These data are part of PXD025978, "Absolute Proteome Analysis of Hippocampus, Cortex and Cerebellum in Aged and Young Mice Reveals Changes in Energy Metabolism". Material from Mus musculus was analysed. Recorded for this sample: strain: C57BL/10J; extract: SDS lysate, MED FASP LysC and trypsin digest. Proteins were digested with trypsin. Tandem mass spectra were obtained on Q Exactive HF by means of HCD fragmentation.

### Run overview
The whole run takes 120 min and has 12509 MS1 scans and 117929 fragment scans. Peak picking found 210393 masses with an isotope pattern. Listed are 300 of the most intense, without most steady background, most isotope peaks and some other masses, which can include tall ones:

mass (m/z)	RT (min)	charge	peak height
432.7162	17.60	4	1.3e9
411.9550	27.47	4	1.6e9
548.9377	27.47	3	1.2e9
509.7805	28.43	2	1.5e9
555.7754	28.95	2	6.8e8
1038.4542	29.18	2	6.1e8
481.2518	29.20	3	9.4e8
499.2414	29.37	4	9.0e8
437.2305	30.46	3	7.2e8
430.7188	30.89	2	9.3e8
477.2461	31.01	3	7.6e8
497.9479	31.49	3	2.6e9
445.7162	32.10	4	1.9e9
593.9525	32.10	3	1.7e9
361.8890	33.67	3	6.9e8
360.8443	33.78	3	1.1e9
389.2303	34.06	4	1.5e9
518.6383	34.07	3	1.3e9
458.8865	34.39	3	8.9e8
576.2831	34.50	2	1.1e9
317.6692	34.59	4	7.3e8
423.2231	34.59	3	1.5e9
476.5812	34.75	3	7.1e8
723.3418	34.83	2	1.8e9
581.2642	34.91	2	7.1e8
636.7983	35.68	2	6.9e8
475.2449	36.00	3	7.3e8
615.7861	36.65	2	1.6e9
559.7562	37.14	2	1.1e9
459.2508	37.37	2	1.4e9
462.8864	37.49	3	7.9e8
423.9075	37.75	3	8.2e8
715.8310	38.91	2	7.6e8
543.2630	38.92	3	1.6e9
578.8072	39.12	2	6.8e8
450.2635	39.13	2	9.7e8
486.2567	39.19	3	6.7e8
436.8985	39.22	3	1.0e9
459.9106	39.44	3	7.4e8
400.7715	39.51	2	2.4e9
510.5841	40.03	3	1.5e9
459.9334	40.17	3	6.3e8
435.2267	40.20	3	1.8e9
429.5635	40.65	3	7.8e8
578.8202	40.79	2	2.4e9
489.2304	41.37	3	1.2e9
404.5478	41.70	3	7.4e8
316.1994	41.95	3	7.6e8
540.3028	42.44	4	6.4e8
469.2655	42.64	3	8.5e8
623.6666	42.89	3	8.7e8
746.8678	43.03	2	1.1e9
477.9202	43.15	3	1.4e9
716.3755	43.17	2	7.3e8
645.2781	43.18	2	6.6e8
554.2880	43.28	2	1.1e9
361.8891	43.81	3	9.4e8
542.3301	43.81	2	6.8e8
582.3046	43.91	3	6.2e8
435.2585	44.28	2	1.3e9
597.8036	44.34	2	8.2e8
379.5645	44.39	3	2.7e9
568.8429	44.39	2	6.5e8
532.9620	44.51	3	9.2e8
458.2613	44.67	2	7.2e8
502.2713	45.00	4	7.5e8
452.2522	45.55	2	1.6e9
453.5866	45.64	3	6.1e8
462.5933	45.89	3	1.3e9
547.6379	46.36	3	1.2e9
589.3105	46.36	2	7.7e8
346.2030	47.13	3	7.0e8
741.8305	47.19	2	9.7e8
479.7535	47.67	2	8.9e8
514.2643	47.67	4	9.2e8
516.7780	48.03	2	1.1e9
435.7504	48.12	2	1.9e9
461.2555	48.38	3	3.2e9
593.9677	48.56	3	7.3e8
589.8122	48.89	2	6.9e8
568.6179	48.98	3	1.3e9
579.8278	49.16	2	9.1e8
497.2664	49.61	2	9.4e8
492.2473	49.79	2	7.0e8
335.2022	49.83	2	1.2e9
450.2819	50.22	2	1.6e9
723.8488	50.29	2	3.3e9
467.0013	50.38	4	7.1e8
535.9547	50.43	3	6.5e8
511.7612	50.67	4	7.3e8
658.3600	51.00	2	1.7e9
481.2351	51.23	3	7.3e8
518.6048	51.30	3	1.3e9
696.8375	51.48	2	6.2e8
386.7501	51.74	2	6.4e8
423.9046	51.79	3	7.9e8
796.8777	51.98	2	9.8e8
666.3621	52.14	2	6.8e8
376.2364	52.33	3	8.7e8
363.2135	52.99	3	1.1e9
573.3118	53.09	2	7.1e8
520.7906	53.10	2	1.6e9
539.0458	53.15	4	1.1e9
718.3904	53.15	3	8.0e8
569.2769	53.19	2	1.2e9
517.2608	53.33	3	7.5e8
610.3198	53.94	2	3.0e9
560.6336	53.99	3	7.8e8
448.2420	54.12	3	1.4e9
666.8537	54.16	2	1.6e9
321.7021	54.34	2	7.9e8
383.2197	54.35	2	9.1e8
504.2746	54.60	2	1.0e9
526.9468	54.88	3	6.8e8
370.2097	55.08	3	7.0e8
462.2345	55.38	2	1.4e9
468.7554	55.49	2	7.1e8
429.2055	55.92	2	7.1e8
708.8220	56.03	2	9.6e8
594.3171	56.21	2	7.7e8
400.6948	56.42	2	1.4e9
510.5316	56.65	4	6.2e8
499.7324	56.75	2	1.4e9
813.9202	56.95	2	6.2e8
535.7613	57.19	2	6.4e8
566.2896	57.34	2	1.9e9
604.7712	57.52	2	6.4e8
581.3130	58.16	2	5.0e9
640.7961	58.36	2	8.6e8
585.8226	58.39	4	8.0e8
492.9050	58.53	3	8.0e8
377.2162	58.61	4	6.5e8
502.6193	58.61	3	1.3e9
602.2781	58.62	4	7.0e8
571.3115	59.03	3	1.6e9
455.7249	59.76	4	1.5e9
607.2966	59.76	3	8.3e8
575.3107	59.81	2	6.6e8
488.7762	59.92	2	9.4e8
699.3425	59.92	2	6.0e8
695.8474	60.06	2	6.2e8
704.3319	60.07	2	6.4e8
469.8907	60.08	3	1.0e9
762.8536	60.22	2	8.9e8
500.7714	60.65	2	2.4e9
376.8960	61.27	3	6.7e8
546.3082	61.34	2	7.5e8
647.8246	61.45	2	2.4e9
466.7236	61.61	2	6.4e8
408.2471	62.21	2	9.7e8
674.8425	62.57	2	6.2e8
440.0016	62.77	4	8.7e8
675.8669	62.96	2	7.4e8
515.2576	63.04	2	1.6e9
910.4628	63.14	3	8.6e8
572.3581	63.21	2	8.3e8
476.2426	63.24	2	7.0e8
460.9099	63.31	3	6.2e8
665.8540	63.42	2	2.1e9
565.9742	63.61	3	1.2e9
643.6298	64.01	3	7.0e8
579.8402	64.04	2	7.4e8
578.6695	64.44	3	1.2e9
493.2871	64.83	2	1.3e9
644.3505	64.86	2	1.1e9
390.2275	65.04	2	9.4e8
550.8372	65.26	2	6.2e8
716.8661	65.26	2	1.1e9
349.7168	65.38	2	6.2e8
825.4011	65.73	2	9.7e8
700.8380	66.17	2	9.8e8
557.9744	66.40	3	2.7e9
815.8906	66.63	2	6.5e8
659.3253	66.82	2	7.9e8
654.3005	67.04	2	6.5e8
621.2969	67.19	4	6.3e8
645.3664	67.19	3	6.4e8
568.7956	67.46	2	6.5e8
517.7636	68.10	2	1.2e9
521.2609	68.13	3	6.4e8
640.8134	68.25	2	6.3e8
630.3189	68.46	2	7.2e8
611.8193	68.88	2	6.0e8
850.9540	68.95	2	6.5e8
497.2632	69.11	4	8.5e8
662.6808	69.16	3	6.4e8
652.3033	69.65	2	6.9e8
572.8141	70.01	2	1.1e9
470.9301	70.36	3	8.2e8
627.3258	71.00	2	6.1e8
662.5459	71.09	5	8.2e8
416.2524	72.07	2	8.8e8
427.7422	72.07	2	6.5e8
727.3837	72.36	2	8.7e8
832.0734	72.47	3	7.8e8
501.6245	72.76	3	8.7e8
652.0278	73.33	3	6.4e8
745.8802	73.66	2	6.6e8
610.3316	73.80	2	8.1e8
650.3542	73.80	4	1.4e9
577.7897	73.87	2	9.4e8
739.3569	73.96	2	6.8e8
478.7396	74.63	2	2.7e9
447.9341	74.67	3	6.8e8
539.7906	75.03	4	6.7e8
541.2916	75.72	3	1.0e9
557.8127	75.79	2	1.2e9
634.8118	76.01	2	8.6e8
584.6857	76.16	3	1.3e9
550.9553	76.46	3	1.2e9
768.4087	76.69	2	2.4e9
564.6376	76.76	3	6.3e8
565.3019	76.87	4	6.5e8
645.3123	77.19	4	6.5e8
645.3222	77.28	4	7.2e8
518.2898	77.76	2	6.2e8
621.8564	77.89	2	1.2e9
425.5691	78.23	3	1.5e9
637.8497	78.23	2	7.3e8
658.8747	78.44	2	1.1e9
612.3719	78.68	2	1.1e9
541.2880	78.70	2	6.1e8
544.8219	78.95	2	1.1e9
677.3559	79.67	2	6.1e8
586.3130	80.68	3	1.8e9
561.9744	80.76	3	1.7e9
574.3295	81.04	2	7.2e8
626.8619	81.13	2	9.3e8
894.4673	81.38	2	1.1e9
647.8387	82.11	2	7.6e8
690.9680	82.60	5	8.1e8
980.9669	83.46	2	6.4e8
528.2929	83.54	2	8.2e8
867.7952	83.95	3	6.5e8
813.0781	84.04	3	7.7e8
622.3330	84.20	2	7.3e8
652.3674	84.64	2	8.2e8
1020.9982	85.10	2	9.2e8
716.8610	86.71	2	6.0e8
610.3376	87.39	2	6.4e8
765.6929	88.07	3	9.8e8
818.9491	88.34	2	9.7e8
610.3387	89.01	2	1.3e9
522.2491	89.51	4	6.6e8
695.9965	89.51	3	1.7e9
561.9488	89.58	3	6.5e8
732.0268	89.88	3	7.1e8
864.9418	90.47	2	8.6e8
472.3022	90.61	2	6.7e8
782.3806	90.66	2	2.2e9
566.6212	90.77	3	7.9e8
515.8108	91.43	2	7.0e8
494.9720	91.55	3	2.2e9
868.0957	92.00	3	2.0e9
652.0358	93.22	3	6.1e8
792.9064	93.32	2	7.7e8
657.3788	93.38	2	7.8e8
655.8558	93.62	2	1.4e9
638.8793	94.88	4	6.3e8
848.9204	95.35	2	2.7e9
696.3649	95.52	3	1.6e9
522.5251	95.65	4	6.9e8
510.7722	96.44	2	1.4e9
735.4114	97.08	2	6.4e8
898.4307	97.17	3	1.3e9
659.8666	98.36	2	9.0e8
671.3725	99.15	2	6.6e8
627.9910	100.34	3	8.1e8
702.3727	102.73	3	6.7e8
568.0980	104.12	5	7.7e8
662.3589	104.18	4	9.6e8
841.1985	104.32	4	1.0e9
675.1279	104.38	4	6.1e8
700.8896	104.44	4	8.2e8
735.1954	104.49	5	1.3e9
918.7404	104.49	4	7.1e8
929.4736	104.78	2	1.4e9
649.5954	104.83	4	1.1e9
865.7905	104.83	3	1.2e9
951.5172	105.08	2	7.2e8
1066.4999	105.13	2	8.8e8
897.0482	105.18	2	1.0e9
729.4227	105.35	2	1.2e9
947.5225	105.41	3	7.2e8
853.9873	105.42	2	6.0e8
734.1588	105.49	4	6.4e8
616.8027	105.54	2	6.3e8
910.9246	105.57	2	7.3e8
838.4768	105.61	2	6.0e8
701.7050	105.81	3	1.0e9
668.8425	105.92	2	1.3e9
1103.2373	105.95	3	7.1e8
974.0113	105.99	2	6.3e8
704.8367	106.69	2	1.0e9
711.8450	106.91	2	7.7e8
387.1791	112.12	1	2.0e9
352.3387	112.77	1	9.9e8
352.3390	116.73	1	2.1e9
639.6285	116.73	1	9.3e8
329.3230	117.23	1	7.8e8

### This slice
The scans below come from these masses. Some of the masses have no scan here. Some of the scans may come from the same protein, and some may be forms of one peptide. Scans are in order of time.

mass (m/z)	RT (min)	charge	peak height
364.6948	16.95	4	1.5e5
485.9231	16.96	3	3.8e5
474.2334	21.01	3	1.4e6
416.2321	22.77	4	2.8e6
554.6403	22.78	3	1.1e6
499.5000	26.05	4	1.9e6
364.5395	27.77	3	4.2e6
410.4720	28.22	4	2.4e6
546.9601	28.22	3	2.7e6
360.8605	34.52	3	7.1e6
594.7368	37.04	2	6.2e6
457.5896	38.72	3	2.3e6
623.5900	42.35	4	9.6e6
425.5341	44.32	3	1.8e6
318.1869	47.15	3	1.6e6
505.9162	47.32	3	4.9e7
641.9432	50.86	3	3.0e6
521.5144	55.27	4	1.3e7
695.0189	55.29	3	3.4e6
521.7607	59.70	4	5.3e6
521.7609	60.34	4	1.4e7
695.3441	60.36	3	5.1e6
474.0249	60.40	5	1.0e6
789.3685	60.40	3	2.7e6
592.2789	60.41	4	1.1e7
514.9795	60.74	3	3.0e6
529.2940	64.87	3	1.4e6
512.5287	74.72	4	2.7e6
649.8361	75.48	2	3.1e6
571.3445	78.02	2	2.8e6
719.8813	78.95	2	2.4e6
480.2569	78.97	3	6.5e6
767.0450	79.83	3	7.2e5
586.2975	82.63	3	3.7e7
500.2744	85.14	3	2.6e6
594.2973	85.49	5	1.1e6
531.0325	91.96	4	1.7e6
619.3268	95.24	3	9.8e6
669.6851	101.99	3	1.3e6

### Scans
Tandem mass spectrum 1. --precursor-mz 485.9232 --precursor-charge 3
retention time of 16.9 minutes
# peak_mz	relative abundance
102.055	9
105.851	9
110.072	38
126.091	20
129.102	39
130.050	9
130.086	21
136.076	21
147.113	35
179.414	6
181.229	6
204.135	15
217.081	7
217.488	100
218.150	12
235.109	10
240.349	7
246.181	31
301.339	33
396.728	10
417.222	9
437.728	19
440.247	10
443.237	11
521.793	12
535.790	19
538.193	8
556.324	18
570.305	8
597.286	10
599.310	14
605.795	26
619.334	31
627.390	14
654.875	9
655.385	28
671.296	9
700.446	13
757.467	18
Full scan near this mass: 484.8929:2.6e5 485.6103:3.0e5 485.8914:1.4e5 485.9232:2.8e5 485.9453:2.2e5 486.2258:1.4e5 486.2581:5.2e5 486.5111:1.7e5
Candidates:
1. RTNALVHSESDVK (confidence 0.99)
Fragment assignments:
| m/z | ion |
|---|---|
| 129.102 | y1-H2O |
| 110.072 | Imm-H |
| 147.113 | y1 |
| 246.181 | y2 |
| 655.385 | b6 |
| 605.795 | b11++ |
| 130.086 | y1-NH3 |
| 556.324 | b5 |
| 443.237 | b4 |
| 440.247 | b8++ |
| 396.728 | b7++ |
| 597.286 | b11-NH3++ |
| 102.055 | Imm-E |

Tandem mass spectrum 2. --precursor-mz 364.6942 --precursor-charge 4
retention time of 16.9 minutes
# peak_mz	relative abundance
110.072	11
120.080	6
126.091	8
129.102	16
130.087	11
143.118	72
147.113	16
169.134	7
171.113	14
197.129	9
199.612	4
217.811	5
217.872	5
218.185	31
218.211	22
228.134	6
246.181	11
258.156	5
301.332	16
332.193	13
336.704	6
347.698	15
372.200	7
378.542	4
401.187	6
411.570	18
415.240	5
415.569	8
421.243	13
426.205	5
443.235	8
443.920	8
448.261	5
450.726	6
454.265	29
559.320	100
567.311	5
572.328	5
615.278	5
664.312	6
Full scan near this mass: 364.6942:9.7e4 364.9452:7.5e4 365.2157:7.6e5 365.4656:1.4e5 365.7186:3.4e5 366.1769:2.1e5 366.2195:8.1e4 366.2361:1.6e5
The same neutral mass as scan 1, at another charge and at about the same time. Shared peaks include that scan's b4, y1 and y2.
Candidates:
1. RTNALVHSESDVK (confidence 0.99)
Fragment assignments:
| m/z | ion |
|---|---|
| 147.113 | y1 |
| 129.102 | y1-H2O |
| 110.072 | Imm-H |
| 246.181 | y2 |
| 130.087 | y1-NH3 |
| 443.235 | b4 |
| 372.200 | b3 |
| 401.187 | y7++ |
| 450.726 | y8++ |
| 664.312 | y6 |
| 426.205 | b4-NH3 |
| 415.240 | a4 |
| 258.156 | b2 |

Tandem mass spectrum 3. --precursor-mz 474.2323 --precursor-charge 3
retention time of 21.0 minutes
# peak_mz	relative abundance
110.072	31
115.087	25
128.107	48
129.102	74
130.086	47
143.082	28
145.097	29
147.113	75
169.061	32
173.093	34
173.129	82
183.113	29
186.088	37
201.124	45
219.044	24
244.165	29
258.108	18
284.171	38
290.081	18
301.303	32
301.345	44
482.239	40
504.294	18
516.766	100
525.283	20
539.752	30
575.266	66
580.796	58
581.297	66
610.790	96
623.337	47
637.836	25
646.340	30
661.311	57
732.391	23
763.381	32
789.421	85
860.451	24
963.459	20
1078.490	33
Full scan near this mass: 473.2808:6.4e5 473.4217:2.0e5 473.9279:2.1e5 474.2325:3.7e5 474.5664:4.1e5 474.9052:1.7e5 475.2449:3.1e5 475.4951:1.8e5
Candidates:
1. VTAADCAGASSRSPK (confidence 0.99)
Fragment assignments:
| m/z | ion |
|---|---|
| 610.790 | y13++ |
| 789.421 | y8 |
| 173.129 | a2 |
| 147.113 | y1 |
| 129.102 | y1-H2O |
| 575.266 | y12++ |
| 661.311 | y14++ |
| 130.086 | y1-NH3 |
| 201.124 | b2 |
| 482.239 | y10++ |
| 173.093 | int TA |
| 1078.490 | y11 |
| 539.752 | y11++ |
| 145.097 | int TA-CO |
| 183.113 | b2-H2O |
| 244.165 | y2 |
| 143.082 | int AA |
| 115.087 | int AA-CO |
| 219.044 | int DC |
| 860.451 | y9 |
| 732.391 | y7 |
| 963.459 | y10 |
| 290.081 | int ADC |
| 258.108 | int AAD |

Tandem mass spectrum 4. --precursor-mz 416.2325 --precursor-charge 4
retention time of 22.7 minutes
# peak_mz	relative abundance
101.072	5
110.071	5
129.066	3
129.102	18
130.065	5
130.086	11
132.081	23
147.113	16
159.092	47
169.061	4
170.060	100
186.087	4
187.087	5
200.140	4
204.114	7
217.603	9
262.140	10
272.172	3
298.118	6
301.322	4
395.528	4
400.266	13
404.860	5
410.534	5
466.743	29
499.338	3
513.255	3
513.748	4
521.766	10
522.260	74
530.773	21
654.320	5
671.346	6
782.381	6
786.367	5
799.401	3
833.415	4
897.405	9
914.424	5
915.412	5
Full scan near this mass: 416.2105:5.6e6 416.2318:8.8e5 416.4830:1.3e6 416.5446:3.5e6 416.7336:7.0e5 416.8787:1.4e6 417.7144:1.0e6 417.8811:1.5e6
Candidates:
1. GQQALHPTQTTVPRK (confidence 0.90)
Fragment assignments:
| m/z | ion |
|---|---|
| 129.102 | y1-H2O |
| 147.113 | y1 |
| 400.266 | y3 |
| 130.086 | y1-NH3 |
| 671.346 | b13-H2O++ |
| 110.071 | Imm-H |
| 101.072 | Imm-Q |
| 186.087 | b2 |
| 169.061 | b2-NH3 |
| 499.338 | y4 |

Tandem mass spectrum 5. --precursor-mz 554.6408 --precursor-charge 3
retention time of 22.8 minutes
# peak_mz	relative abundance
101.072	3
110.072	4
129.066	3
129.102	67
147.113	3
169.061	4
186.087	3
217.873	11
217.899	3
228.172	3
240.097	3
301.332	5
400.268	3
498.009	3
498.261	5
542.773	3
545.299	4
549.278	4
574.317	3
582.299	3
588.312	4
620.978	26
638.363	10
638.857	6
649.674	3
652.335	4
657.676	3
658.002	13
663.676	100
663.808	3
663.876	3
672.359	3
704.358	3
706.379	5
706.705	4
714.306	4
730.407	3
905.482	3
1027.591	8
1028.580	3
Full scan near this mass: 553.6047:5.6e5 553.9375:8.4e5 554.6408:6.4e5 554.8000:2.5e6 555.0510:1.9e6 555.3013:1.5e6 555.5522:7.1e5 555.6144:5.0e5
The same neutral mass as scan 4, in a different charge state and at about the same time. The peaks in common include scan 4's b2, y1 and y3.
Candidates:
1. GQQALHPTQTTVPRK (confidence 0.90)
Fragment assignments:
| m/z | ion |
|---|---|
| 129.102 | y1-H2O |
| 1027.591 | y9 |
| 110.072 | Imm-H |
| 169.061 | b2-NH3 |
| 574.317 | y10-NH3++ |
| 101.072 | Imm-Q |
| 730.407 | y13-NH3++ |
| 186.087 | b2 |
| 582.299 | b11++ |
| 400.268 | y3 |
| 147.113 | y1 |

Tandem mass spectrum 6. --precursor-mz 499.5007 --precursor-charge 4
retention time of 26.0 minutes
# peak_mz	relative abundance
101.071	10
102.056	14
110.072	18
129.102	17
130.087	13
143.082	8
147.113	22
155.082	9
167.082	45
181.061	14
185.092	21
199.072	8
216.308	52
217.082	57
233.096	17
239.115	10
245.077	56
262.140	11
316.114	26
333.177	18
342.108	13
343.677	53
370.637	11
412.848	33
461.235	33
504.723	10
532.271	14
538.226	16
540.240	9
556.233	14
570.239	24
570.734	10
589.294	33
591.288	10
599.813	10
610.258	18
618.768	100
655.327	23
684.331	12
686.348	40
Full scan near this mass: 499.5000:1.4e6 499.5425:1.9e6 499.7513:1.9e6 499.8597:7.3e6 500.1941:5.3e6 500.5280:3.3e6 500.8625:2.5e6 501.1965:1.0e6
Candidates:
1. HTETSLQNTHANLNMRK (confidence 0.90)
Fragment assignments:
| m/z | ion |
|---|---|
| 655.327 | y11-NH3++ |
| 147.113 | y1 |
| 110.072 | Imm-H |
| 129.102 | y1-H2O |
| 538.226 | b5-H2O |
| 102.056 | Imm-E |
| 556.233 | b5 |
| 130.087 | y1-NH3 |
| 599.813 | y10++ |
| 591.288 | y10-NH3++ |
| 101.071 | Imm-Q |
| 239.115 | b2 |

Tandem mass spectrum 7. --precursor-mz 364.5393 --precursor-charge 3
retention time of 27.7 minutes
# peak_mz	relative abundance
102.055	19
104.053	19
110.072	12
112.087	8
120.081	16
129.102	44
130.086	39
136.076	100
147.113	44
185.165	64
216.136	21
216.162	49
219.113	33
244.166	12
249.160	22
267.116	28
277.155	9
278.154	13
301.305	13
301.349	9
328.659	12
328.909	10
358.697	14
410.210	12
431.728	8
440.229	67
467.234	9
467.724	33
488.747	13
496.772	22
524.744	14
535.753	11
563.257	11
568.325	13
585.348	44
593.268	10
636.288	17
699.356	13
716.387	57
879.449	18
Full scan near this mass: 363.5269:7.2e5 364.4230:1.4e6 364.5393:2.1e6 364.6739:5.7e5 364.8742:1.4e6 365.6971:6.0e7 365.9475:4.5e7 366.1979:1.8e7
Candidates:
1. VIYMARNPK (confidence 0.99)
Fragment assignments:
| m/z | ion |
|---|---|
| 136.076 | Imm-Y |
| 440.229 | y7++ |
| 185.165 | a2 |
| 716.387 | y6 |
| 585.348 | y5 |
| 147.113 | y1 |
| 129.102 | y1-H2O |
| 130.086 | y1-NH3 |
| 249.160 | int IY-CO |
| 496.772 | y8++ |
| 104.053 | Imm-M |
| 879.449 | y7 |
| 358.697 | y6++ |
| 568.325 | y5-NH3 |
| 699.356 | y6-NH3 |
| 244.166 | y2 |
| 277.155 | int IY |
| 112.087 | Imm-R-NH3 |

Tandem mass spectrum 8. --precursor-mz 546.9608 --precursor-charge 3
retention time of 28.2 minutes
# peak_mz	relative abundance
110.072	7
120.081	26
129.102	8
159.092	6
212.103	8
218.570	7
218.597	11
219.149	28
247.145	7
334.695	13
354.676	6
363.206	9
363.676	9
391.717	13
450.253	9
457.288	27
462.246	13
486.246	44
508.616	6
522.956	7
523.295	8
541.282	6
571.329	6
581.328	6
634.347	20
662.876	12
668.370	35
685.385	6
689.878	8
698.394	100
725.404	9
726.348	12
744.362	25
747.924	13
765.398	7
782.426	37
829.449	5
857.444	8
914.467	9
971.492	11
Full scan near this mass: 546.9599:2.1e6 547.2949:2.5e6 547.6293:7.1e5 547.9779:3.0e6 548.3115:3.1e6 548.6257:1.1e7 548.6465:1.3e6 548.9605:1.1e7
Candidates:
1. N[+0.9840]GRIQSSIGGPNPGRK (confidence 0.85)
Fragment assignments:
| m/z | ion |
|---|---|
| 486.246 | b10++ |
| 782.426 | y8 |
| 457.288 | y4 |
| 744.362 | b7 |
| 334.695 | y6++ |
| 391.717 | y8++ |
| 726.348 | b7-H2O |
| 971.492 | b10 |
| 725.404 | y7 |
| 914.467 | b9 |
| 363.676 | b7-H2O++ |
| 363.206 | y7++ |
| 129.102 | y1-H2O |
| 857.444 | b8 |
| 212.103 | int PN |
| 765.398 | y8-NH3 |
| 541.282 | precursor-NH3+++ |
| 571.329 | y5 |
| 508.616 | y15+++ |
| 829.449 | a8 |

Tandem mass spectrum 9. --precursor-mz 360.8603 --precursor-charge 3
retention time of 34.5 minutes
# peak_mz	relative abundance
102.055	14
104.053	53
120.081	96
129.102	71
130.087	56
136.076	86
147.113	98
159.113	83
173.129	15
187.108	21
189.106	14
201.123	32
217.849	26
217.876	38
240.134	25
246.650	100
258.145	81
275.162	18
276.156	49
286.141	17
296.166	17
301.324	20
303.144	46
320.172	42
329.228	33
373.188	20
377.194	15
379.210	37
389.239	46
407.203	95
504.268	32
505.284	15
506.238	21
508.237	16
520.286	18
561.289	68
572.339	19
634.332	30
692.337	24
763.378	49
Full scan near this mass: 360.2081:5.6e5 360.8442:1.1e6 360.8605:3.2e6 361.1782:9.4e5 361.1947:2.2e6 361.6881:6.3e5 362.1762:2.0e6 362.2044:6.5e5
Candidates:
1. YRSLGDLEK (confidence 0.99)
Fragment assignments:
| m/z | ion |
|---|---|
| 147.113 | y1 |
| 407.203 | b3 |
| 136.076 | Imm-Y |
| 258.145 | y2-H2O |
| 129.102 | y1-H2O |
| 561.289 | y5 |
| 130.087 | y1-NH3 |
| 276.156 | y2 |
| 389.239 | y3 |
| 303.144 | b2-NH3 |
| 320.172 | b2 |
| 379.210 | a3 |
| 504.268 | y4 |
| 201.123 | int SL |
| 692.337 | b6 |
| 520.286 | b4 |
| 286.141 | int LGD |
| 173.129 | int SL-CO |
| 102.055 | Imm-E |

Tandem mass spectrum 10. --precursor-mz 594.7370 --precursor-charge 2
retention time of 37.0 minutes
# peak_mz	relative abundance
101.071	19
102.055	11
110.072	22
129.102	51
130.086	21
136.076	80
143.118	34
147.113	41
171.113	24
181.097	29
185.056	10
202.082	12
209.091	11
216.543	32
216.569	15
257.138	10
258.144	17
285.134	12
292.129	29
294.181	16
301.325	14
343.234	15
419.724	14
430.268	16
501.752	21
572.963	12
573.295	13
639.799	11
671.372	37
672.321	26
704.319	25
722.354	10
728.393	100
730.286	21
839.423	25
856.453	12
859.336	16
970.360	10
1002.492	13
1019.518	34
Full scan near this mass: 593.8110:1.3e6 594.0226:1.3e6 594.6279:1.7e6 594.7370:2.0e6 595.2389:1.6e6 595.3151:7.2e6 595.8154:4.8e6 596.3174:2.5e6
Candidates:
1. SNQESDCMFK (confidence 0.99)
Fragment assignments:
| m/z | ion |
|---|---|
| 129.102 | y1-H2O |
| 147.113 | y1 |
| 730.286 | y6 |
| 130.086 | y1-NH3 |
| 101.071 | Imm-Q |
| 294.181 | y2 |
| 859.336 | y7 |
| 202.082 | b2 |
| 102.055 | Imm-E |
| 970.360 | y8-NH3 |
| 185.056 | b2-NH3 |
Probably co-isolated: AVYQGPGSSPVK (2+), giving b2 171.113, y3 343.234, y4 430.268, y7 671.372, y8 728.393, y9 856.453, y10 1019.518

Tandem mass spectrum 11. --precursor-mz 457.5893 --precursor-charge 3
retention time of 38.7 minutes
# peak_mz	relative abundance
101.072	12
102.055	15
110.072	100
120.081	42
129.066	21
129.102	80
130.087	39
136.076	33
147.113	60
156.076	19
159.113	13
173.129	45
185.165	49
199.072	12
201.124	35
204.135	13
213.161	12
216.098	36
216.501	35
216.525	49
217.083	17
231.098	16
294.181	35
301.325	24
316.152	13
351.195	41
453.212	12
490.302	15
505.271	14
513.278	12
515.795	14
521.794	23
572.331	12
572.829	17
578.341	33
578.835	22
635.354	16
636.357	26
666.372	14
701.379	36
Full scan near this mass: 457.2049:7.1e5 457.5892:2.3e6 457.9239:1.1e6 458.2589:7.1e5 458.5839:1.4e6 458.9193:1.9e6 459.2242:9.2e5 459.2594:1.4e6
Candidates:
1. TNIQRGPNPVFK (confidence 0.99)
Fragment assignments:
| m/z | ion |
|---|---|
| 129.102 | y1-H2O |
| 147.113 | y1 |
| 120.081 | Imm-F |
| 130.087 | y1-NH3 |
| 216.098 | b2 |
| 294.181 | y2 |
| 578.341 | y10++ |
| 521.794 | y9++ |
| 635.354 | y11++ |
| 490.302 | y4 |
| 199.072 | b2-NH3 |
| 513.278 | y9-NH3++ |
| 101.072 | Imm-Q |

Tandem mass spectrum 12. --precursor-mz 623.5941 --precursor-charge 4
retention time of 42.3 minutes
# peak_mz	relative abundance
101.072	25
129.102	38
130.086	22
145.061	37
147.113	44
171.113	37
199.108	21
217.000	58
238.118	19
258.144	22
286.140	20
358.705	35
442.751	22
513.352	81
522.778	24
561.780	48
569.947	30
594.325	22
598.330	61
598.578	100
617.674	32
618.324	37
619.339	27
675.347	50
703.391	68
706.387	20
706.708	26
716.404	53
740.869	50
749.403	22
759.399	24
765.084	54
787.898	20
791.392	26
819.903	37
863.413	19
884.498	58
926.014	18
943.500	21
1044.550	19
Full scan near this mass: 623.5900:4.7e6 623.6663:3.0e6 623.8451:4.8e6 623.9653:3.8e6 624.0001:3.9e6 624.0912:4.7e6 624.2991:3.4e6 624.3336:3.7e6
Candidates:
1. TPGQGSISSPGRASSGIARPGPVVQK (confidence 0.60)
Fragment assignments:
| m/z | ion |
|---|---|
| 598.578 | y25++++ iso1 |
| 703.391 | y22+++ |
| 598.330 | y25++++ |
| 765.084 | y24+++ |
| 147.113 | y1 |
| 129.102 | y1-H2O |
| 171.113 | a2 |
| 617.674 | y19+++ |
| 619.339 | precursor-NH3++++ |
| 706.708 | b23+++ |
| 101.072 | Imm-Q |
| 258.144 | y2-NH3 |
| 130.086 | y1-NH3 |
| 199.108 | b2 |
| 238.118 | b3-H2O |
| 926.014 | y19++ |

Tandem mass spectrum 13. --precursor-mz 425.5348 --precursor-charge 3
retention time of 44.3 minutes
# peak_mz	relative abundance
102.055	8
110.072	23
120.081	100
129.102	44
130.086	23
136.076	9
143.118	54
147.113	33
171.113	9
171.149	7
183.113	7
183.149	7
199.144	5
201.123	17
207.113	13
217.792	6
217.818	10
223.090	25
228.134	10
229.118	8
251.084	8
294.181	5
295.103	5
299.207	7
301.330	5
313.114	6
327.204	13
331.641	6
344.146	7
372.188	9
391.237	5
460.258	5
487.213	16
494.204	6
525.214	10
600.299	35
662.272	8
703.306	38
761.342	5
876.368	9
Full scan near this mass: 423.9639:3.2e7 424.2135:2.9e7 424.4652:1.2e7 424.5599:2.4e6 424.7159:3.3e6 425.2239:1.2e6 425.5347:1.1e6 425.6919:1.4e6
Candidates:
1. GIVEDVHCGSMK (confidence 0.99)
Fragment assignments:
| m/z | ion |
|---|---|
| 143.118 | a2 |
| 129.102 | y1-H2O |
| 147.113 | y1 |
| 110.072 | Imm-H |
| 130.086 | y1-NH3 |
| 525.214 | y5 |
| 171.113 | b2 |
| 876.368 | y8 |
| 662.272 | y6 |
| 102.055 | Imm-E |
| 344.146 | int VED |
| 494.204 | y9-H2O++ |
| 331.641 | y6++ |
| 761.342 | y7 |

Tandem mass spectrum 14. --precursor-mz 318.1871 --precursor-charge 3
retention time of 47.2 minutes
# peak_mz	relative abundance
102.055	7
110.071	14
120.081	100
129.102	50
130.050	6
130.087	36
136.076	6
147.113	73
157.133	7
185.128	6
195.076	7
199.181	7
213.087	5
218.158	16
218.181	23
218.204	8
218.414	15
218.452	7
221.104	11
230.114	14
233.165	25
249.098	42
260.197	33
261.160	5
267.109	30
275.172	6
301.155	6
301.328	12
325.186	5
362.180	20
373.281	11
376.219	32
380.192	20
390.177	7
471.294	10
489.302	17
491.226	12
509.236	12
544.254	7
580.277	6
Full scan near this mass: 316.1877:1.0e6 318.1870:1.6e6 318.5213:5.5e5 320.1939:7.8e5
Candidates:
1. EHLEALLK (confidence 0.99)
Fragment assignments:
| m/z | ion |
|---|---|
| 147.113 | y1 |
| 129.102 | y1-H2O |
| 249.098 | b2-H2O |
| 130.087 | y1-NH3 |
| 260.197 | y2 |
| 267.109 | b2 |
| 362.180 | b3-H2O |
| 380.192 | b3 |
| 110.071 | Imm-H |
| 509.236 | b4 |
| 491.226 | b4-H2O |
| 373.281 | y3 |
| 102.055 | a1 |
| 157.133 | int AL-CO |
| 275.172 | y7+++ |
| 580.277 | b5 |
| 185.128 | int AL |

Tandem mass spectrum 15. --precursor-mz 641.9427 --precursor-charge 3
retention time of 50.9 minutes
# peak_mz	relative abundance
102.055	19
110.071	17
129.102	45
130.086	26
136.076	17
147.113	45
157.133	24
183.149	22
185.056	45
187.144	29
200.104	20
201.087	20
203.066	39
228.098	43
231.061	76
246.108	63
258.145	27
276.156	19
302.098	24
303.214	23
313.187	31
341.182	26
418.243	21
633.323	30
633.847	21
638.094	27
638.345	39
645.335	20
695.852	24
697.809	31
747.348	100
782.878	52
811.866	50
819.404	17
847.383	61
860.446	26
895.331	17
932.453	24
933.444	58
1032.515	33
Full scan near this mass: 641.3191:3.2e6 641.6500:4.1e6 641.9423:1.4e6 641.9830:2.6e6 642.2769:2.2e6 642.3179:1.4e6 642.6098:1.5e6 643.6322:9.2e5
Candidates:
1. DDAEVERLTCEEEEEK (confidence 0.90)
Fragment assignments:
| m/z | ion |
|---|---|
| 747.348 | y12++ |
| 231.061 | b2 |
| 847.383 | y14++ |
| 811.866 | y13++ |
| 147.113 | y1 |
| 129.102 | y1-H2O |
| 203.066 | a2 |
| 697.809 | y11++ |
| 258.145 | y2-H2O |
| 130.086 | y1-NH3 |
| 302.098 | b3 |
| 102.055 | Imm-E |
| 276.156 | y2 |
| 895.331 | y7 |

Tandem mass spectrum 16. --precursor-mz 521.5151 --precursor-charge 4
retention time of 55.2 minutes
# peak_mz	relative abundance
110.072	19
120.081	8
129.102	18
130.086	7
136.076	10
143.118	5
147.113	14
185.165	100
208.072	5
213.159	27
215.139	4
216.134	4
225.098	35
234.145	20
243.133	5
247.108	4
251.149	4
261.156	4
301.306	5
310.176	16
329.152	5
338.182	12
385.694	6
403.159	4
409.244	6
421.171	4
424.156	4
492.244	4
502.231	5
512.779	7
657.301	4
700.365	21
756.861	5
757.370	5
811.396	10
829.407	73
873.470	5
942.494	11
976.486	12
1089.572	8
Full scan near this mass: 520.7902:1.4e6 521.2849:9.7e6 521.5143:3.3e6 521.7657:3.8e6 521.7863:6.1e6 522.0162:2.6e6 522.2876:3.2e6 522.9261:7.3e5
Candidates:
1. SHLPYRFLPSDLHNGDSK (confidence 0.90)
Fragment assignments:
| m/z | ion |
|---|---|
| 225.098 | b2 |
| 234.145 | y2 |
| 110.072 | Imm-H |
| 129.102 | y1-H2O |
| 147.113 | y1 |
| 338.182 | b3 |
| 136.076 | Imm-Y |
| 120.081 | Imm-F |
| 130.086 | y1-NH3 |
| 385.694 | y7++ |
| 329.152 | y6++ |
| 657.301 | y6 |
| 216.134 | y2-H2O |
| 424.156 | int HNGD |
Probably co-isolated: VIEGSFVYK (2+), giving b2 213.159, y2 310.176, y3 409.244, y6 700.365, y7 829.407, y8 942.494

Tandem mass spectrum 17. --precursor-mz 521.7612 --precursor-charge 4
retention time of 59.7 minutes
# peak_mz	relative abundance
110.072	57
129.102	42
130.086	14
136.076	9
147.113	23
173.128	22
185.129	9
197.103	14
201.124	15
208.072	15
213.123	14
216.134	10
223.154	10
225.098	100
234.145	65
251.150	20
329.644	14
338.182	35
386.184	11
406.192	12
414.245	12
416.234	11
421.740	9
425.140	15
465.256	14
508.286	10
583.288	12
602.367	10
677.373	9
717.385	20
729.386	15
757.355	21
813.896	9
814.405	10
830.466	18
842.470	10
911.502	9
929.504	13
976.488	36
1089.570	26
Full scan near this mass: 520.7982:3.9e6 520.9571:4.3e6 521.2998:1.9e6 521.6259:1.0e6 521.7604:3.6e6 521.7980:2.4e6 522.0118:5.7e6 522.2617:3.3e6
Against scan 16, the neutral mass is about 0.98 Da heavier. The peaks in common include scan 16's b2, b3, y1 and y2. Moved by the same mass, divided by the ion's charge: that scan's y6++ to 329.644, y7++ to 386.184.
Candidates:
1. SHLPYRFLPSDLHN[+0.9840]GDSK (confidence 0.85)
Fragment assignments:
| m/z | ion |
|---|---|
| 225.098 | b2 |
| 234.145 | y2 |
| 110.072 | Imm-H |
| 129.102 | y1-H2O |
| 338.182 | b3 |
| 147.113 | y1 |
| 251.150 | int HL |
| 425.140 | int HN[+0.9840]GD |
| 329.644 | y6++ |
| 130.086 | y1-NH3 |
| 197.103 | a2 |
| 406.192 | y4 |
| 386.184 | y7++ |
| 216.134 | y2-H2O |
| 223.154 | int HL-CO |
| 677.373 | int PYRFL |
| 136.076 | Imm-Y |

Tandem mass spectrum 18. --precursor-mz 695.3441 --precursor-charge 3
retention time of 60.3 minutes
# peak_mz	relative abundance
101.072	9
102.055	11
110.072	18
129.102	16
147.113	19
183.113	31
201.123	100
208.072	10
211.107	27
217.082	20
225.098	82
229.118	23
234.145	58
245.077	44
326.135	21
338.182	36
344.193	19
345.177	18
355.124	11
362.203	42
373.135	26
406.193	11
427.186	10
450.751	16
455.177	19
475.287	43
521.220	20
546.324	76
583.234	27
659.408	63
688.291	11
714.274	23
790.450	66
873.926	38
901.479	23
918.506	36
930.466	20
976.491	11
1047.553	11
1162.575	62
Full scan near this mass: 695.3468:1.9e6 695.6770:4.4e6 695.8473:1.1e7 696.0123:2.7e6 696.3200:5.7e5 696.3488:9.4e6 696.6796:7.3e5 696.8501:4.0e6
Same neutral mass as scan 17, in a different charge state. Shared peaks include scan 17's b2, b3, y1, y2 and y4.
Candidates:
1. SHLPYRFLPSDLHN[+0.9840]GDSK (confidence 0.90)
Fragment assignments:
| m/z | ion |
|---|---|
| 225.098 | b2 |
| 234.145 | y2 |
| 873.926 | y15++ |
| 338.182 | b3 |
| 930.466 | y16++ |
| 521.220 | y5 |
| 147.113 | y1 |
| 110.072 | Imm-H |
| 129.102 | y1-H2O |
| 406.193 | y4 |

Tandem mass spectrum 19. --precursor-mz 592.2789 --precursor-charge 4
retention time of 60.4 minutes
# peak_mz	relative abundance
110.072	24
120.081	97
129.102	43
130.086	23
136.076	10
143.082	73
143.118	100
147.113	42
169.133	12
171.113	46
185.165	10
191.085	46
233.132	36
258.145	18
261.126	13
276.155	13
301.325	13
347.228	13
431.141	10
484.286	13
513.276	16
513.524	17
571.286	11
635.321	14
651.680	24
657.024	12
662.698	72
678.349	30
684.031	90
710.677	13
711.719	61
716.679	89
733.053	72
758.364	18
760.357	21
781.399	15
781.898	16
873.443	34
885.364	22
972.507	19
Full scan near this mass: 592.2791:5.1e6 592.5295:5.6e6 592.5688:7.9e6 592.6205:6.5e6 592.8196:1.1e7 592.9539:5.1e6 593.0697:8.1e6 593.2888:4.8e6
Candidates:
1. SMDESRLDREYEEEIHSLK (confidence 0.90)
Fragment assignments:
| m/z | ion |
|---|---|
| 716.679 | y17+++ |
| 191.085 | a2 |
| 129.102 | y1-H2O |
| 147.113 | y1 |
| 110.072 | Imm-H |
| 130.086 | y1-NH3 |
| 885.364 | b14++ |
| 760.357 | y18+++ |
| 635.321 | y15+++ |
| 347.228 | y3 |
| 484.286 | y4 |
| 136.076 | Imm-Y |

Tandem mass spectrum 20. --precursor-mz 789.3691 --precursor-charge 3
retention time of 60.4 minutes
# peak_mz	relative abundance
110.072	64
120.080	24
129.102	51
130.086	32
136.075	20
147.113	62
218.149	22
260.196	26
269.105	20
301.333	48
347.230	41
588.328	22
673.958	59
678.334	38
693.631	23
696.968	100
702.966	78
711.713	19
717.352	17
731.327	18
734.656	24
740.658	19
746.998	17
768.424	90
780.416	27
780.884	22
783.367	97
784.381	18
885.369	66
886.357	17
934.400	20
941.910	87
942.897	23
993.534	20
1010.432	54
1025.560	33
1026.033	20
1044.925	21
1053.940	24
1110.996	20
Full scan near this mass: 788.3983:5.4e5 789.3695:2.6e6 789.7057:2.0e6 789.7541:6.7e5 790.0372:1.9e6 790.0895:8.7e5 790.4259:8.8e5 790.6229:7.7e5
Same neutral mass as scan 19, at another charge and at about the same time. The peaks in common include that scan's b14++, y1 and y3.
Candidates:
1. SMDESRLDREYEEEIHSLK (confidence 0.90)
Fragment assignments:
| m/z | ion |
|---|---|
| 783.367 | precursor-H2O+++ |
| 941.910 | b15++ |
| 885.369 | b14++ |
| 110.072 | Imm-H |
| 147.113 | y1 |
| 1010.432 | b16++ |
| 129.102 | y1-H2O |
| 347.230 | y3 |
| 678.334 | y16+++ |
| 130.086 | y1-NH3 |
| 260.196 | y2 |
| 1053.940 | b17++ |
| 934.400 | b8 |
| 136.075 | Imm-Y |

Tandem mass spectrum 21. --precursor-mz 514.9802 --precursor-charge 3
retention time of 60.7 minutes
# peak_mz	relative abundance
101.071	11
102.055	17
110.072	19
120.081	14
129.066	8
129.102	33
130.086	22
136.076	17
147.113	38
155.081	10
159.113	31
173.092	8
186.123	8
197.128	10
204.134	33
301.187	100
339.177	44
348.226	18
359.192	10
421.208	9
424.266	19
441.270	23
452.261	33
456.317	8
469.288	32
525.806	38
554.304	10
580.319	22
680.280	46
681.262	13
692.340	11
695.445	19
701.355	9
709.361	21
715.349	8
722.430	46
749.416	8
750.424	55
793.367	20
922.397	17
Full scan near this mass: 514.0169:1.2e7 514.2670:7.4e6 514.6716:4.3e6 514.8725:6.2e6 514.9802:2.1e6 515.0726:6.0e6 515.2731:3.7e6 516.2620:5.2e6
Candidates:
1. ISKPPPEVPAAPVLK (confidence 0.90)
Fragment assignments:
| m/z | ion |
|---|---|
| 147.113 | y1 |
| 129.102 | y1-H2O |
| 130.086 | y1-NH3 |
| 695.445 | y7 |
| 348.226 | y7++ |
| 102.055 | Imm-E |
| 456.317 | y4 |
| 749.416 | b7 |

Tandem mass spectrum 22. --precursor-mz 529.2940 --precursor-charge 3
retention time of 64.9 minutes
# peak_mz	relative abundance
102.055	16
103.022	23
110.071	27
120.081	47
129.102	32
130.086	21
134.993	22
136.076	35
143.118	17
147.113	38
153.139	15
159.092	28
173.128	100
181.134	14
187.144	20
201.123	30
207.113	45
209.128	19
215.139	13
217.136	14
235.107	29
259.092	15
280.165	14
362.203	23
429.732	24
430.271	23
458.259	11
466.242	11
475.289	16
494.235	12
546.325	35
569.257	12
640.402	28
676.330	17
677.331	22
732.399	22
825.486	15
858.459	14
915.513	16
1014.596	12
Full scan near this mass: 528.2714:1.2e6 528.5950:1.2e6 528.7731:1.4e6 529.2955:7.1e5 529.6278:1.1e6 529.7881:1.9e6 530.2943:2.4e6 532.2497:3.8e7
Candidates:
1. SIEEIVSFQHLRK (confidence 0.90)
Fragment assignments:
| m/z | ion |
|---|---|
| 173.128 | a2 |
| 120.081 | Imm-F |
| 147.113 | y1 |
| 129.102 | y1-H2O |
| 201.123 | b2 |
| 110.071 | Imm-H |
| 130.086 | y1-NH3 |
| 915.513 | y7 |
| 102.055 | Imm-E |
| 458.259 | y7++ |

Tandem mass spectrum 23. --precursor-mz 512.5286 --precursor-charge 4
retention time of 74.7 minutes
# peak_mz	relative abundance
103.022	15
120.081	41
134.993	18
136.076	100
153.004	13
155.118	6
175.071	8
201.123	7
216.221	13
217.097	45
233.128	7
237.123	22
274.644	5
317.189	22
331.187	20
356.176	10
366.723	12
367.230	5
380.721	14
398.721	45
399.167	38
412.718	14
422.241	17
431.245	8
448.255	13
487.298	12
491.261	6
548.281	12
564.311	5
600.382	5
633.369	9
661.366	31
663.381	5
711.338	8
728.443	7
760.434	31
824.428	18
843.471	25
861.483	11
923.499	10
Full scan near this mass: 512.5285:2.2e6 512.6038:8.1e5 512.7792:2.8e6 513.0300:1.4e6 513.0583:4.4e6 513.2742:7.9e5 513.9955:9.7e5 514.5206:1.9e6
Candidates:
1. DSSGRQLSEVFIQLPSRK (confidence 0.60)
Fragment assignments:
| m/z | ion |
|---|---|
| 120.081 | Imm-F |
| 487.298 | y4 |
| 175.071 | a2 |
| 728.443 | y6 |
| 600.382 | y5 |

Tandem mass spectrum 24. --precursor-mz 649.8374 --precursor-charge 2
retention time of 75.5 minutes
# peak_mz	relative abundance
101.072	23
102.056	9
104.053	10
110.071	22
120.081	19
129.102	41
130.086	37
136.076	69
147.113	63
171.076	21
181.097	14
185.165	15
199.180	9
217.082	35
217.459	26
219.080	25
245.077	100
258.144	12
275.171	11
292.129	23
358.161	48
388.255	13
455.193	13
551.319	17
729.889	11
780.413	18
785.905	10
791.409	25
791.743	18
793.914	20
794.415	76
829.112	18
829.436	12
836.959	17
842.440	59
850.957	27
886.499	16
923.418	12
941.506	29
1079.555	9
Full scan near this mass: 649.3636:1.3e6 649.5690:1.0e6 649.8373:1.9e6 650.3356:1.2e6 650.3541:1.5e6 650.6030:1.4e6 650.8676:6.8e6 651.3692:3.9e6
Candidates:
1. DELVYQYLQK (confidence 0.99)
Fragment assignments:
| m/z | ion |
|---|---|
| 245.077 | b2 |
| 136.076 | Imm-Y |
| 147.113 | y1 |
| 842.440 | y6 |
| 358.161 | b3 |
| 129.102 | y1-H2O |
| 130.086 | y1-NH3 |
| 217.082 | a2 |
| 941.506 | y7 |
| 292.129 | int YQ |
| 101.072 | Imm-Q |
| 551.319 | y4 |
| 388.255 | y3 |
| 455.193 | int YQY |
| 258.144 | y2-NH3 |
| 275.171 | y2 |
| 102.056 | Imm-E |

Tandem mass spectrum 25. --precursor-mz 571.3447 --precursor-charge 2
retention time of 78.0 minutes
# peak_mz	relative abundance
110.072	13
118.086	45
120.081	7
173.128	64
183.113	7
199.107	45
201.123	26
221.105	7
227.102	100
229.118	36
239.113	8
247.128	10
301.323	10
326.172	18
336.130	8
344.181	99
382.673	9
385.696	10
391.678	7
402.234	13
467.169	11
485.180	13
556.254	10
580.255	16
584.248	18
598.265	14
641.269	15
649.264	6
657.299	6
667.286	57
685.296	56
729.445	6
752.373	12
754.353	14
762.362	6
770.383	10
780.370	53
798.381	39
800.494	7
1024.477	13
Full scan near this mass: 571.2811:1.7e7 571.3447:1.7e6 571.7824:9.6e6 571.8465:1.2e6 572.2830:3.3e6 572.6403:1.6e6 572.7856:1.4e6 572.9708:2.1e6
Candidates:
1. EVIATLLPSAK (confidence 0.90)
Fragment assignments:
| m/z | ion |
|---|---|
| 229.118 | b2 |
| 201.123 | a2 |
| 402.234 | y4 |
| 800.494 | y8 |
| 729.445 | y7 |

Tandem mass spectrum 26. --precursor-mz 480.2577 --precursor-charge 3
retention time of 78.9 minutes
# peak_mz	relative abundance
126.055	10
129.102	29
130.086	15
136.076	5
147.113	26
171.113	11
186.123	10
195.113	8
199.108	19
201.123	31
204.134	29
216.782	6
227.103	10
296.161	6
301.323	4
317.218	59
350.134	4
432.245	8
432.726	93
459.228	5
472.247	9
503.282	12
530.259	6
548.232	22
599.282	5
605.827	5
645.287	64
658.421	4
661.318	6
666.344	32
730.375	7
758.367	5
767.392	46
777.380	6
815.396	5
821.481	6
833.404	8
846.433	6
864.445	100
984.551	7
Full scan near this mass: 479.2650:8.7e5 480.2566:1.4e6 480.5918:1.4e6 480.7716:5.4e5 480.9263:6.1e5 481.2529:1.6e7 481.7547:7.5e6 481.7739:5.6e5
Candidates:
1. DLPEYYELIRK (confidence 0.90)
Fragment assignments:
| m/z | ion |
|---|---|
| 201.123 | a2 |
| 129.102 | y1-H2O |
| 147.113 | y1 |
| 130.086 | y1-NH3 |
| 984.551 | y7 |
| 821.481 | y6 |
| 136.076 | Imm-Y |
| 605.827 | y9++ |
| 658.421 | y5 |

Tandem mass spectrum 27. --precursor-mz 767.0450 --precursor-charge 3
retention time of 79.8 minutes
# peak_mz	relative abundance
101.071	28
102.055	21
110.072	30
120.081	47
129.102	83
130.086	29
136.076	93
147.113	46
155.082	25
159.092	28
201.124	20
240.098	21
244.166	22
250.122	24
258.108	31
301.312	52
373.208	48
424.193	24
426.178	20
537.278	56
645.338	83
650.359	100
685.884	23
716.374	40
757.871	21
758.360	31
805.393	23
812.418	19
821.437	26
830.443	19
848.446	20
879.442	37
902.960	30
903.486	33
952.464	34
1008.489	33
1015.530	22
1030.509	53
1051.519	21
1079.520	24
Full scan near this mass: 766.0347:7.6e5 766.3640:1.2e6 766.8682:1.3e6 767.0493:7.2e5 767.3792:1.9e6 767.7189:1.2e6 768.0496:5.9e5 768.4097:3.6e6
Candidates:
1. SAHGALIPTPGMSAEYAPQGICK (confidence 0.99)
Fragment assignments:
| m/z | ion |
|---|---|
| 650.359 | b7 |
| 136.076 | Imm-Y |
| 645.338 | y6 |
| 129.102 | y1-H2O |
| 537.278 | b6 |
| 147.113 | y1 |
| 716.374 | y7 |
| 879.442 | y8 |
| 1008.489 | y9 |
| 110.072 | Imm-H |
| 130.086 | y1-NH3 |
| 101.071 | Imm-Q |
| 155.082 | int PG |
| 1079.520 | y10 |
| 250.122 | y2 |
| 424.193 | b5 |
| 102.055 | Imm-E |

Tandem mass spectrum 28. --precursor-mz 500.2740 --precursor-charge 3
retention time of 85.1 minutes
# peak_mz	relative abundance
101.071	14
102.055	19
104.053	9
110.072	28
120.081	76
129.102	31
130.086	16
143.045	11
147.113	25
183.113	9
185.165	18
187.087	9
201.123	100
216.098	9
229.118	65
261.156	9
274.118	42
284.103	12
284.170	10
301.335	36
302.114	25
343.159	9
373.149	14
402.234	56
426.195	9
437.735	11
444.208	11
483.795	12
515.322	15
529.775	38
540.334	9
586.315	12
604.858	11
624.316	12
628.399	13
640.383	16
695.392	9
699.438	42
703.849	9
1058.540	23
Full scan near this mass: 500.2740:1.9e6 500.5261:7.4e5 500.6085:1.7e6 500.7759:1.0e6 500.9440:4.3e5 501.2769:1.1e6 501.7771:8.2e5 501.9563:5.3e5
Candidates:
1. VEVLPSHLFLCNK (confidence 0.99)
Fragment assignments:
| m/z | ion |
|---|---|
| 201.123 | a2 |
| 120.081 | Imm-F |
| 229.118 | b2 |
| 529.775 | y9++ |
| 129.102 | y1-H2O |
| 110.072 | Imm-H |
| 147.113 | y1 |
| 1058.540 | y9 |
| 102.055 | Imm-E |
| 130.086 | y1-NH3 |
| 586.315 | y10++ |
| 624.316 | y5 |
| 437.735 | y7++ |
| 261.156 | y2 |

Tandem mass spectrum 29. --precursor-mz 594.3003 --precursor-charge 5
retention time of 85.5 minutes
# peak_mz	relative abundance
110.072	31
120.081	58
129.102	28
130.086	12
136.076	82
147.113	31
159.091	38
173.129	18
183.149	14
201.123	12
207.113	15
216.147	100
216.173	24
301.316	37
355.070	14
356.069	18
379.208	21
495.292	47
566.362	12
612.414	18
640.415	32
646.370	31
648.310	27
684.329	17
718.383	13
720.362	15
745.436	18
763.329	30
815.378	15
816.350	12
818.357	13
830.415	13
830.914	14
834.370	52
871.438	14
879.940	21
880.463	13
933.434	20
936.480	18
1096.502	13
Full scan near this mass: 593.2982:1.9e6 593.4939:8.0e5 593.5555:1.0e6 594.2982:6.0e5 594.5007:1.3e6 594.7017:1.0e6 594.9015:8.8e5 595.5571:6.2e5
Candidates:
1. LQHPLGVAWDEERQVLYVADSYNHK (confidence 0.90)
Fragment assignments:
| m/z | ion |
|---|---|
| 136.076 | Imm-Y |
| 834.370 | y7 |
| 159.091 | Imm-W |
| 646.370 | b6 |
| 110.072 | Imm-H |
| 147.113 | y1 |
| 763.329 | y6 |
| 129.102 | y1-H2O |
| 648.310 | y5 |
| 879.940 | b15++ |
| 379.208 | b3 |
| 933.434 | y8 |
| 936.480 | b16++ |
| 745.436 | b7 |
| 871.438 | b15-NH3++ |
| 830.914 | b14++ iso1 |
| 1096.502 | y9 |
| 830.415 | b14++ |
| 130.086 | y1-NH3 |
| 816.350 | y7-H2O |

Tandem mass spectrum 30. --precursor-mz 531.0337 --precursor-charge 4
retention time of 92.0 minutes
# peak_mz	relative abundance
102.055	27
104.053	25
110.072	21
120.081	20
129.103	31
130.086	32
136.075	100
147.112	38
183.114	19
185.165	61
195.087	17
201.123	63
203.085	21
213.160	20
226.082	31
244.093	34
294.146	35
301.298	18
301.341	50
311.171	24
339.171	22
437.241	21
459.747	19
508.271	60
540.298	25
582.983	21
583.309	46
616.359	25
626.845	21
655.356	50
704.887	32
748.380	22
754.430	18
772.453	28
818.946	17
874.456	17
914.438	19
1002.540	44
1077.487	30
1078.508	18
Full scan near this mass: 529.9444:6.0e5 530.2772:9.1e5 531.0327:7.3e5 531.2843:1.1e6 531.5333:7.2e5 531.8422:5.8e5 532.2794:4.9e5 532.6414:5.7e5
Candidates:
1. ENIQEVVGHITEGVCRPLK (confidence 0.99)
Fragment assignments:
| m/z | ion |
|---|---|
| 655.356 | y12++ |
| 1002.540 | y9 |
| 147.112 | y1 |
| 244.093 | b2 |
| 130.086 | y1-NH3 |
| 704.887 | y13++ |
| 129.103 | y1-H2O |
| 226.082 | b2-H2O |
| 772.453 | y7 |
| 102.055 | a1 |
| 616.359 | y5 |
| 339.171 | b3-H2O |
| 437.241 | y12+++ |
| 110.072 | Imm-H |
| 626.845 | y11++ |
| 754.430 | y14++ |
| 818.946 | y15++ |
| 874.456 | y16-NH3++ |

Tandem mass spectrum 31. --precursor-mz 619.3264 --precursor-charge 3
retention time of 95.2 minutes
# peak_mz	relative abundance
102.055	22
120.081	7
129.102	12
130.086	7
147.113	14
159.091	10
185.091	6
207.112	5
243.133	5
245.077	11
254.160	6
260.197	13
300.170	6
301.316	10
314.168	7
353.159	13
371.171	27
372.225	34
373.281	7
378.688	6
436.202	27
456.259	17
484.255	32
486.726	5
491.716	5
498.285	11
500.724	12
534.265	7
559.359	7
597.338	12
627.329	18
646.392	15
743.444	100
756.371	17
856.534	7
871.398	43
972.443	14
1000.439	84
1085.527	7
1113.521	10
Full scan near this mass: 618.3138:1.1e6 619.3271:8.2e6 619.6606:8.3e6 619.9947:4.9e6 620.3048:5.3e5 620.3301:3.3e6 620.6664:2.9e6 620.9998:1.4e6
Candidates:
1. PRLMEEDELPSWIIK (confidence 0.99)
Fragment assignments:
| m/z | ion |
|---|---|
| 743.444 | y6 |
| 1000.439 | b8 |
| 871.398 | b7 |
| 372.225 | y6++ |
| 484.255 | int LPSW |
| 436.202 | b7++ |
| 371.171 | int PSW |
| 102.055 | Imm-E |
| 627.329 | b5 |
| 756.371 | b6 |
| 646.392 | y5 |
| 972.443 | a8 |
| 147.113 | y1 |
| 353.159 | int PSW-H2O |
| 260.197 | y2 |
| 500.724 | b8++ |
| 597.338 | int PSWII |
| 129.102 | y1-H2O |
| 245.077 | int ED |
| 498.285 | b4 |
| 159.091 | Imm-W |
| 1113.521 | b9 |
| 856.534 | y7 |
| 314.168 | b5++ |
| 373.281 | y3 |
| 559.359 | y4 |
| 1085.527 | a9 |
| 130.086 | y1-NH3 |
| 300.170 | int WI |
| 254.160 | b2 |
| 378.688 | b6++ |
| 185.091 | int PS |
| 243.133 | int EL |
| 491.716 | b8-H2O++ |

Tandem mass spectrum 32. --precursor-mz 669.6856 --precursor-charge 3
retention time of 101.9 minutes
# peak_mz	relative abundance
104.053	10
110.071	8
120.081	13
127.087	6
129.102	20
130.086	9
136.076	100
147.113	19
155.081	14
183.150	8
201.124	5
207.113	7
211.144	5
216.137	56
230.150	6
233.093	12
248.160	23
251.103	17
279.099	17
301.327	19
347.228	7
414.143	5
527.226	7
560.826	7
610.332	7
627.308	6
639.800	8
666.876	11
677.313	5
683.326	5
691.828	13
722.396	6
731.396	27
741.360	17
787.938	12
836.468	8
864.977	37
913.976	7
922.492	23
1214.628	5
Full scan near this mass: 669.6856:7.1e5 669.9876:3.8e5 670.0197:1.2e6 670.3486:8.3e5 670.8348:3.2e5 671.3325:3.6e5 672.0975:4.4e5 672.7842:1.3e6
Candidates:
1. YDGPIEILRLNNMMVTK (confidence 0.99)
Fragment assignments:
| m/z | ion |
|---|---|
| 136.076 | Imm-Y |
| 864.977 | y15++ |
| 731.396 | y12++ |
| 248.160 | y2 |
| 922.492 | y16++ |
| 129.102 | y1-H2O |
| 147.113 | y1 |
| 279.099 | b2 |
| 251.103 | a2 |
| 155.081 | int GP |
| 787.938 | y13++ |
| 666.876 | y11++ |
| 104.053 | Imm-M |
| 130.086 | y1-NH3 |
| 836.468 | y14++ |
| 183.150 | int PI-CO |
| 610.332 | y10++ |
| 913.976 | y16-NH3++ |
| 347.228 | y3 |
| 230.150 | y2-H2O |
| 722.396 | y12-H2O++ |
| 127.087 | int GP-CO |
| 211.144 | int PI |
| 201.124 | int VT |

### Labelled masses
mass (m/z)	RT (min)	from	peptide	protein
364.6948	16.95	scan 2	RTNALVHSESDVK	Gabra4
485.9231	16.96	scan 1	RTNALVHSESDVK	Gabra4
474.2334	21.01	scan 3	VTAADCAGASSRSPK	Prr36
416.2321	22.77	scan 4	GQQALHPTQTTVPRK	Prr36
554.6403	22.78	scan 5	GQQALHPTQTTVPRK	Prr36
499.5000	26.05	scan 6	HTETSLQNTHANLNMRK	Gabra4
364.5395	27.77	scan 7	VIYMARNPK	Sult4a1
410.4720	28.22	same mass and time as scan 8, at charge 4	N[+0.9840]GRIQSSIGGPNPGRK	Nhlrc2
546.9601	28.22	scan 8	N[+0.9840]GRIQSSIGGPNPGRK	Nhlrc2
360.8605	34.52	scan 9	YRSLGDLEK	Smarca2
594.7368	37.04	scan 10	SNQESDCMFK	Pgp
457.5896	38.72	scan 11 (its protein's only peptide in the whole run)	TNIQRGPNPVFK	Syt16 (rests on one peptide)
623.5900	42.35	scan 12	TPGQGSISSPGRASSGIARPGPVVQK (uncertain)	Prr36, if the peptide is right
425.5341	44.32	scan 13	GIVEDVHCGSMK	Smarca2
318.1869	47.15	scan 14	EHLEALLK	Cog6
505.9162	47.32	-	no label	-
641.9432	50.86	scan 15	DDAEVERLTCEEEEEK	Smarca2 (or a close relative)
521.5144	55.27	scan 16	SHLPYRFLPSDLHNGDSK	Sult4a1
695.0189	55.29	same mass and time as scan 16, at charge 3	SHLPYRFLPSDLHNGDSK	Sult4a1
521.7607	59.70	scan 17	SHLPYRFLPSDLHN[+0.9840]GDSK	Sult4a1
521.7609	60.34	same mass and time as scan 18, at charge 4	SHLPYRFLPSDLHN[+0.9840]GDSK	Sult4a1
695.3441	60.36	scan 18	SHLPYRFLPSDLHN[+0.9840]GDSK	Sult4a1
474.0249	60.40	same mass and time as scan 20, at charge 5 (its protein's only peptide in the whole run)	SMDESRLDREYEEEIHSLK	Syngap1 (rests on one peptide)
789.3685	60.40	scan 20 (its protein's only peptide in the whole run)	SMDESRLDREYEEEIHSLK	Syngap1 (rests on one peptide)
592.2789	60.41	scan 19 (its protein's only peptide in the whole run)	SMDESRLDREYEEEIHSLK	Syngap1 (rests on one peptide)
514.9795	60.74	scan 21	ISKPPPEVPAAPVLK	Gabra4
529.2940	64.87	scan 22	SIEEIVSFQHLRK	Lrrc8c
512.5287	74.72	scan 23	DSSGRQLSEVFIQLPSRK (uncertain)	Smarca2 (or a close relative), if the peptide is right
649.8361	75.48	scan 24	DELVYQYLQK	Nhlrc2
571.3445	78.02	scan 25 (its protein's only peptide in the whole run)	EVIATLLPSAK	Mospd1 (rests on one peptide)
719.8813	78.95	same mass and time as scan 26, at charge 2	DLPEYYELIRK	Smarca2
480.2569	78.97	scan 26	DLPEYYELIRK	Smarca2
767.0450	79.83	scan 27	SAHGALIPTPGMSAEYAPQGICK	Bcl11a
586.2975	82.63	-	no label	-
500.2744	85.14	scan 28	VEVLPSHLFLCNK	Lrrc8c
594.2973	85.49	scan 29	LQHPLGVAWDEERQVLYVADSYNHK	Nhlrc2
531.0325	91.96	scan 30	ENIQEVVGHITEGVCRPLK	Cog6
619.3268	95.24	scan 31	PRLMEEDELPSWIIK	Smarca2 (or a close relative)
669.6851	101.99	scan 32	YDGPIEILRLNNMMVTK	Gabra4

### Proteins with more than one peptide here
- Scans 1, 2, 6, 21 and 32: 4 peptides of Gamma-aminobutyric acid receptor subunit alpha-4 (Gabra4, Q9D6F4). These scans cover residues 110-126, 355-369 and 372-401 of its 552 residues.
- Scans 3, 4 and 5: 2 peptides of Proline rich 36 (Prr36, E9PV26). These scans cover residues 313-327 and 978-992 of its 1098 residues. Scan 12 may belong here too.
- Scans 7, 16, 17 and 18: 2 peptides of Sulfotransferase 4A1 (Sult4a1, P63046). These scans cover residues 110-136 of its 284 residues.
- Scans 8, 24 and 29: 3 peptides of NHL repeat-containing protein 2 (Nhlrc2, Q8BZW8). These scans cover residues 35-44, 254-269 and 474-498 of its 725 residues.
- Scans 9, 13, 15, 26 and 31: 5 peptides of SWI/SNF-related matrix-associated actin-dependent regulator of chromatin subfamily A member 2 (Smarca2, Q6DIC0). These scans cover residues 84-95, 1277-1307, 1422-1432 and 1448-1456 of its 1577 residues. 2 of the peptides could also come from a close relative. Scan 23 may belong here too.
- Scans 14 and 30: 2 peptides of Conserved oligomeric Golgi complex subunit 6 (Cog6, Q8R3I3). These scans cover residues 324-331 and 340-358 of its 657 residues.
- Scans 22 and 28: 2 peptides of Volume-regulated anion channel subunit LRRC8C (Lrrc8c, Q8R502). These scans cover residues 626-638 and 672-684 of its 803 residues.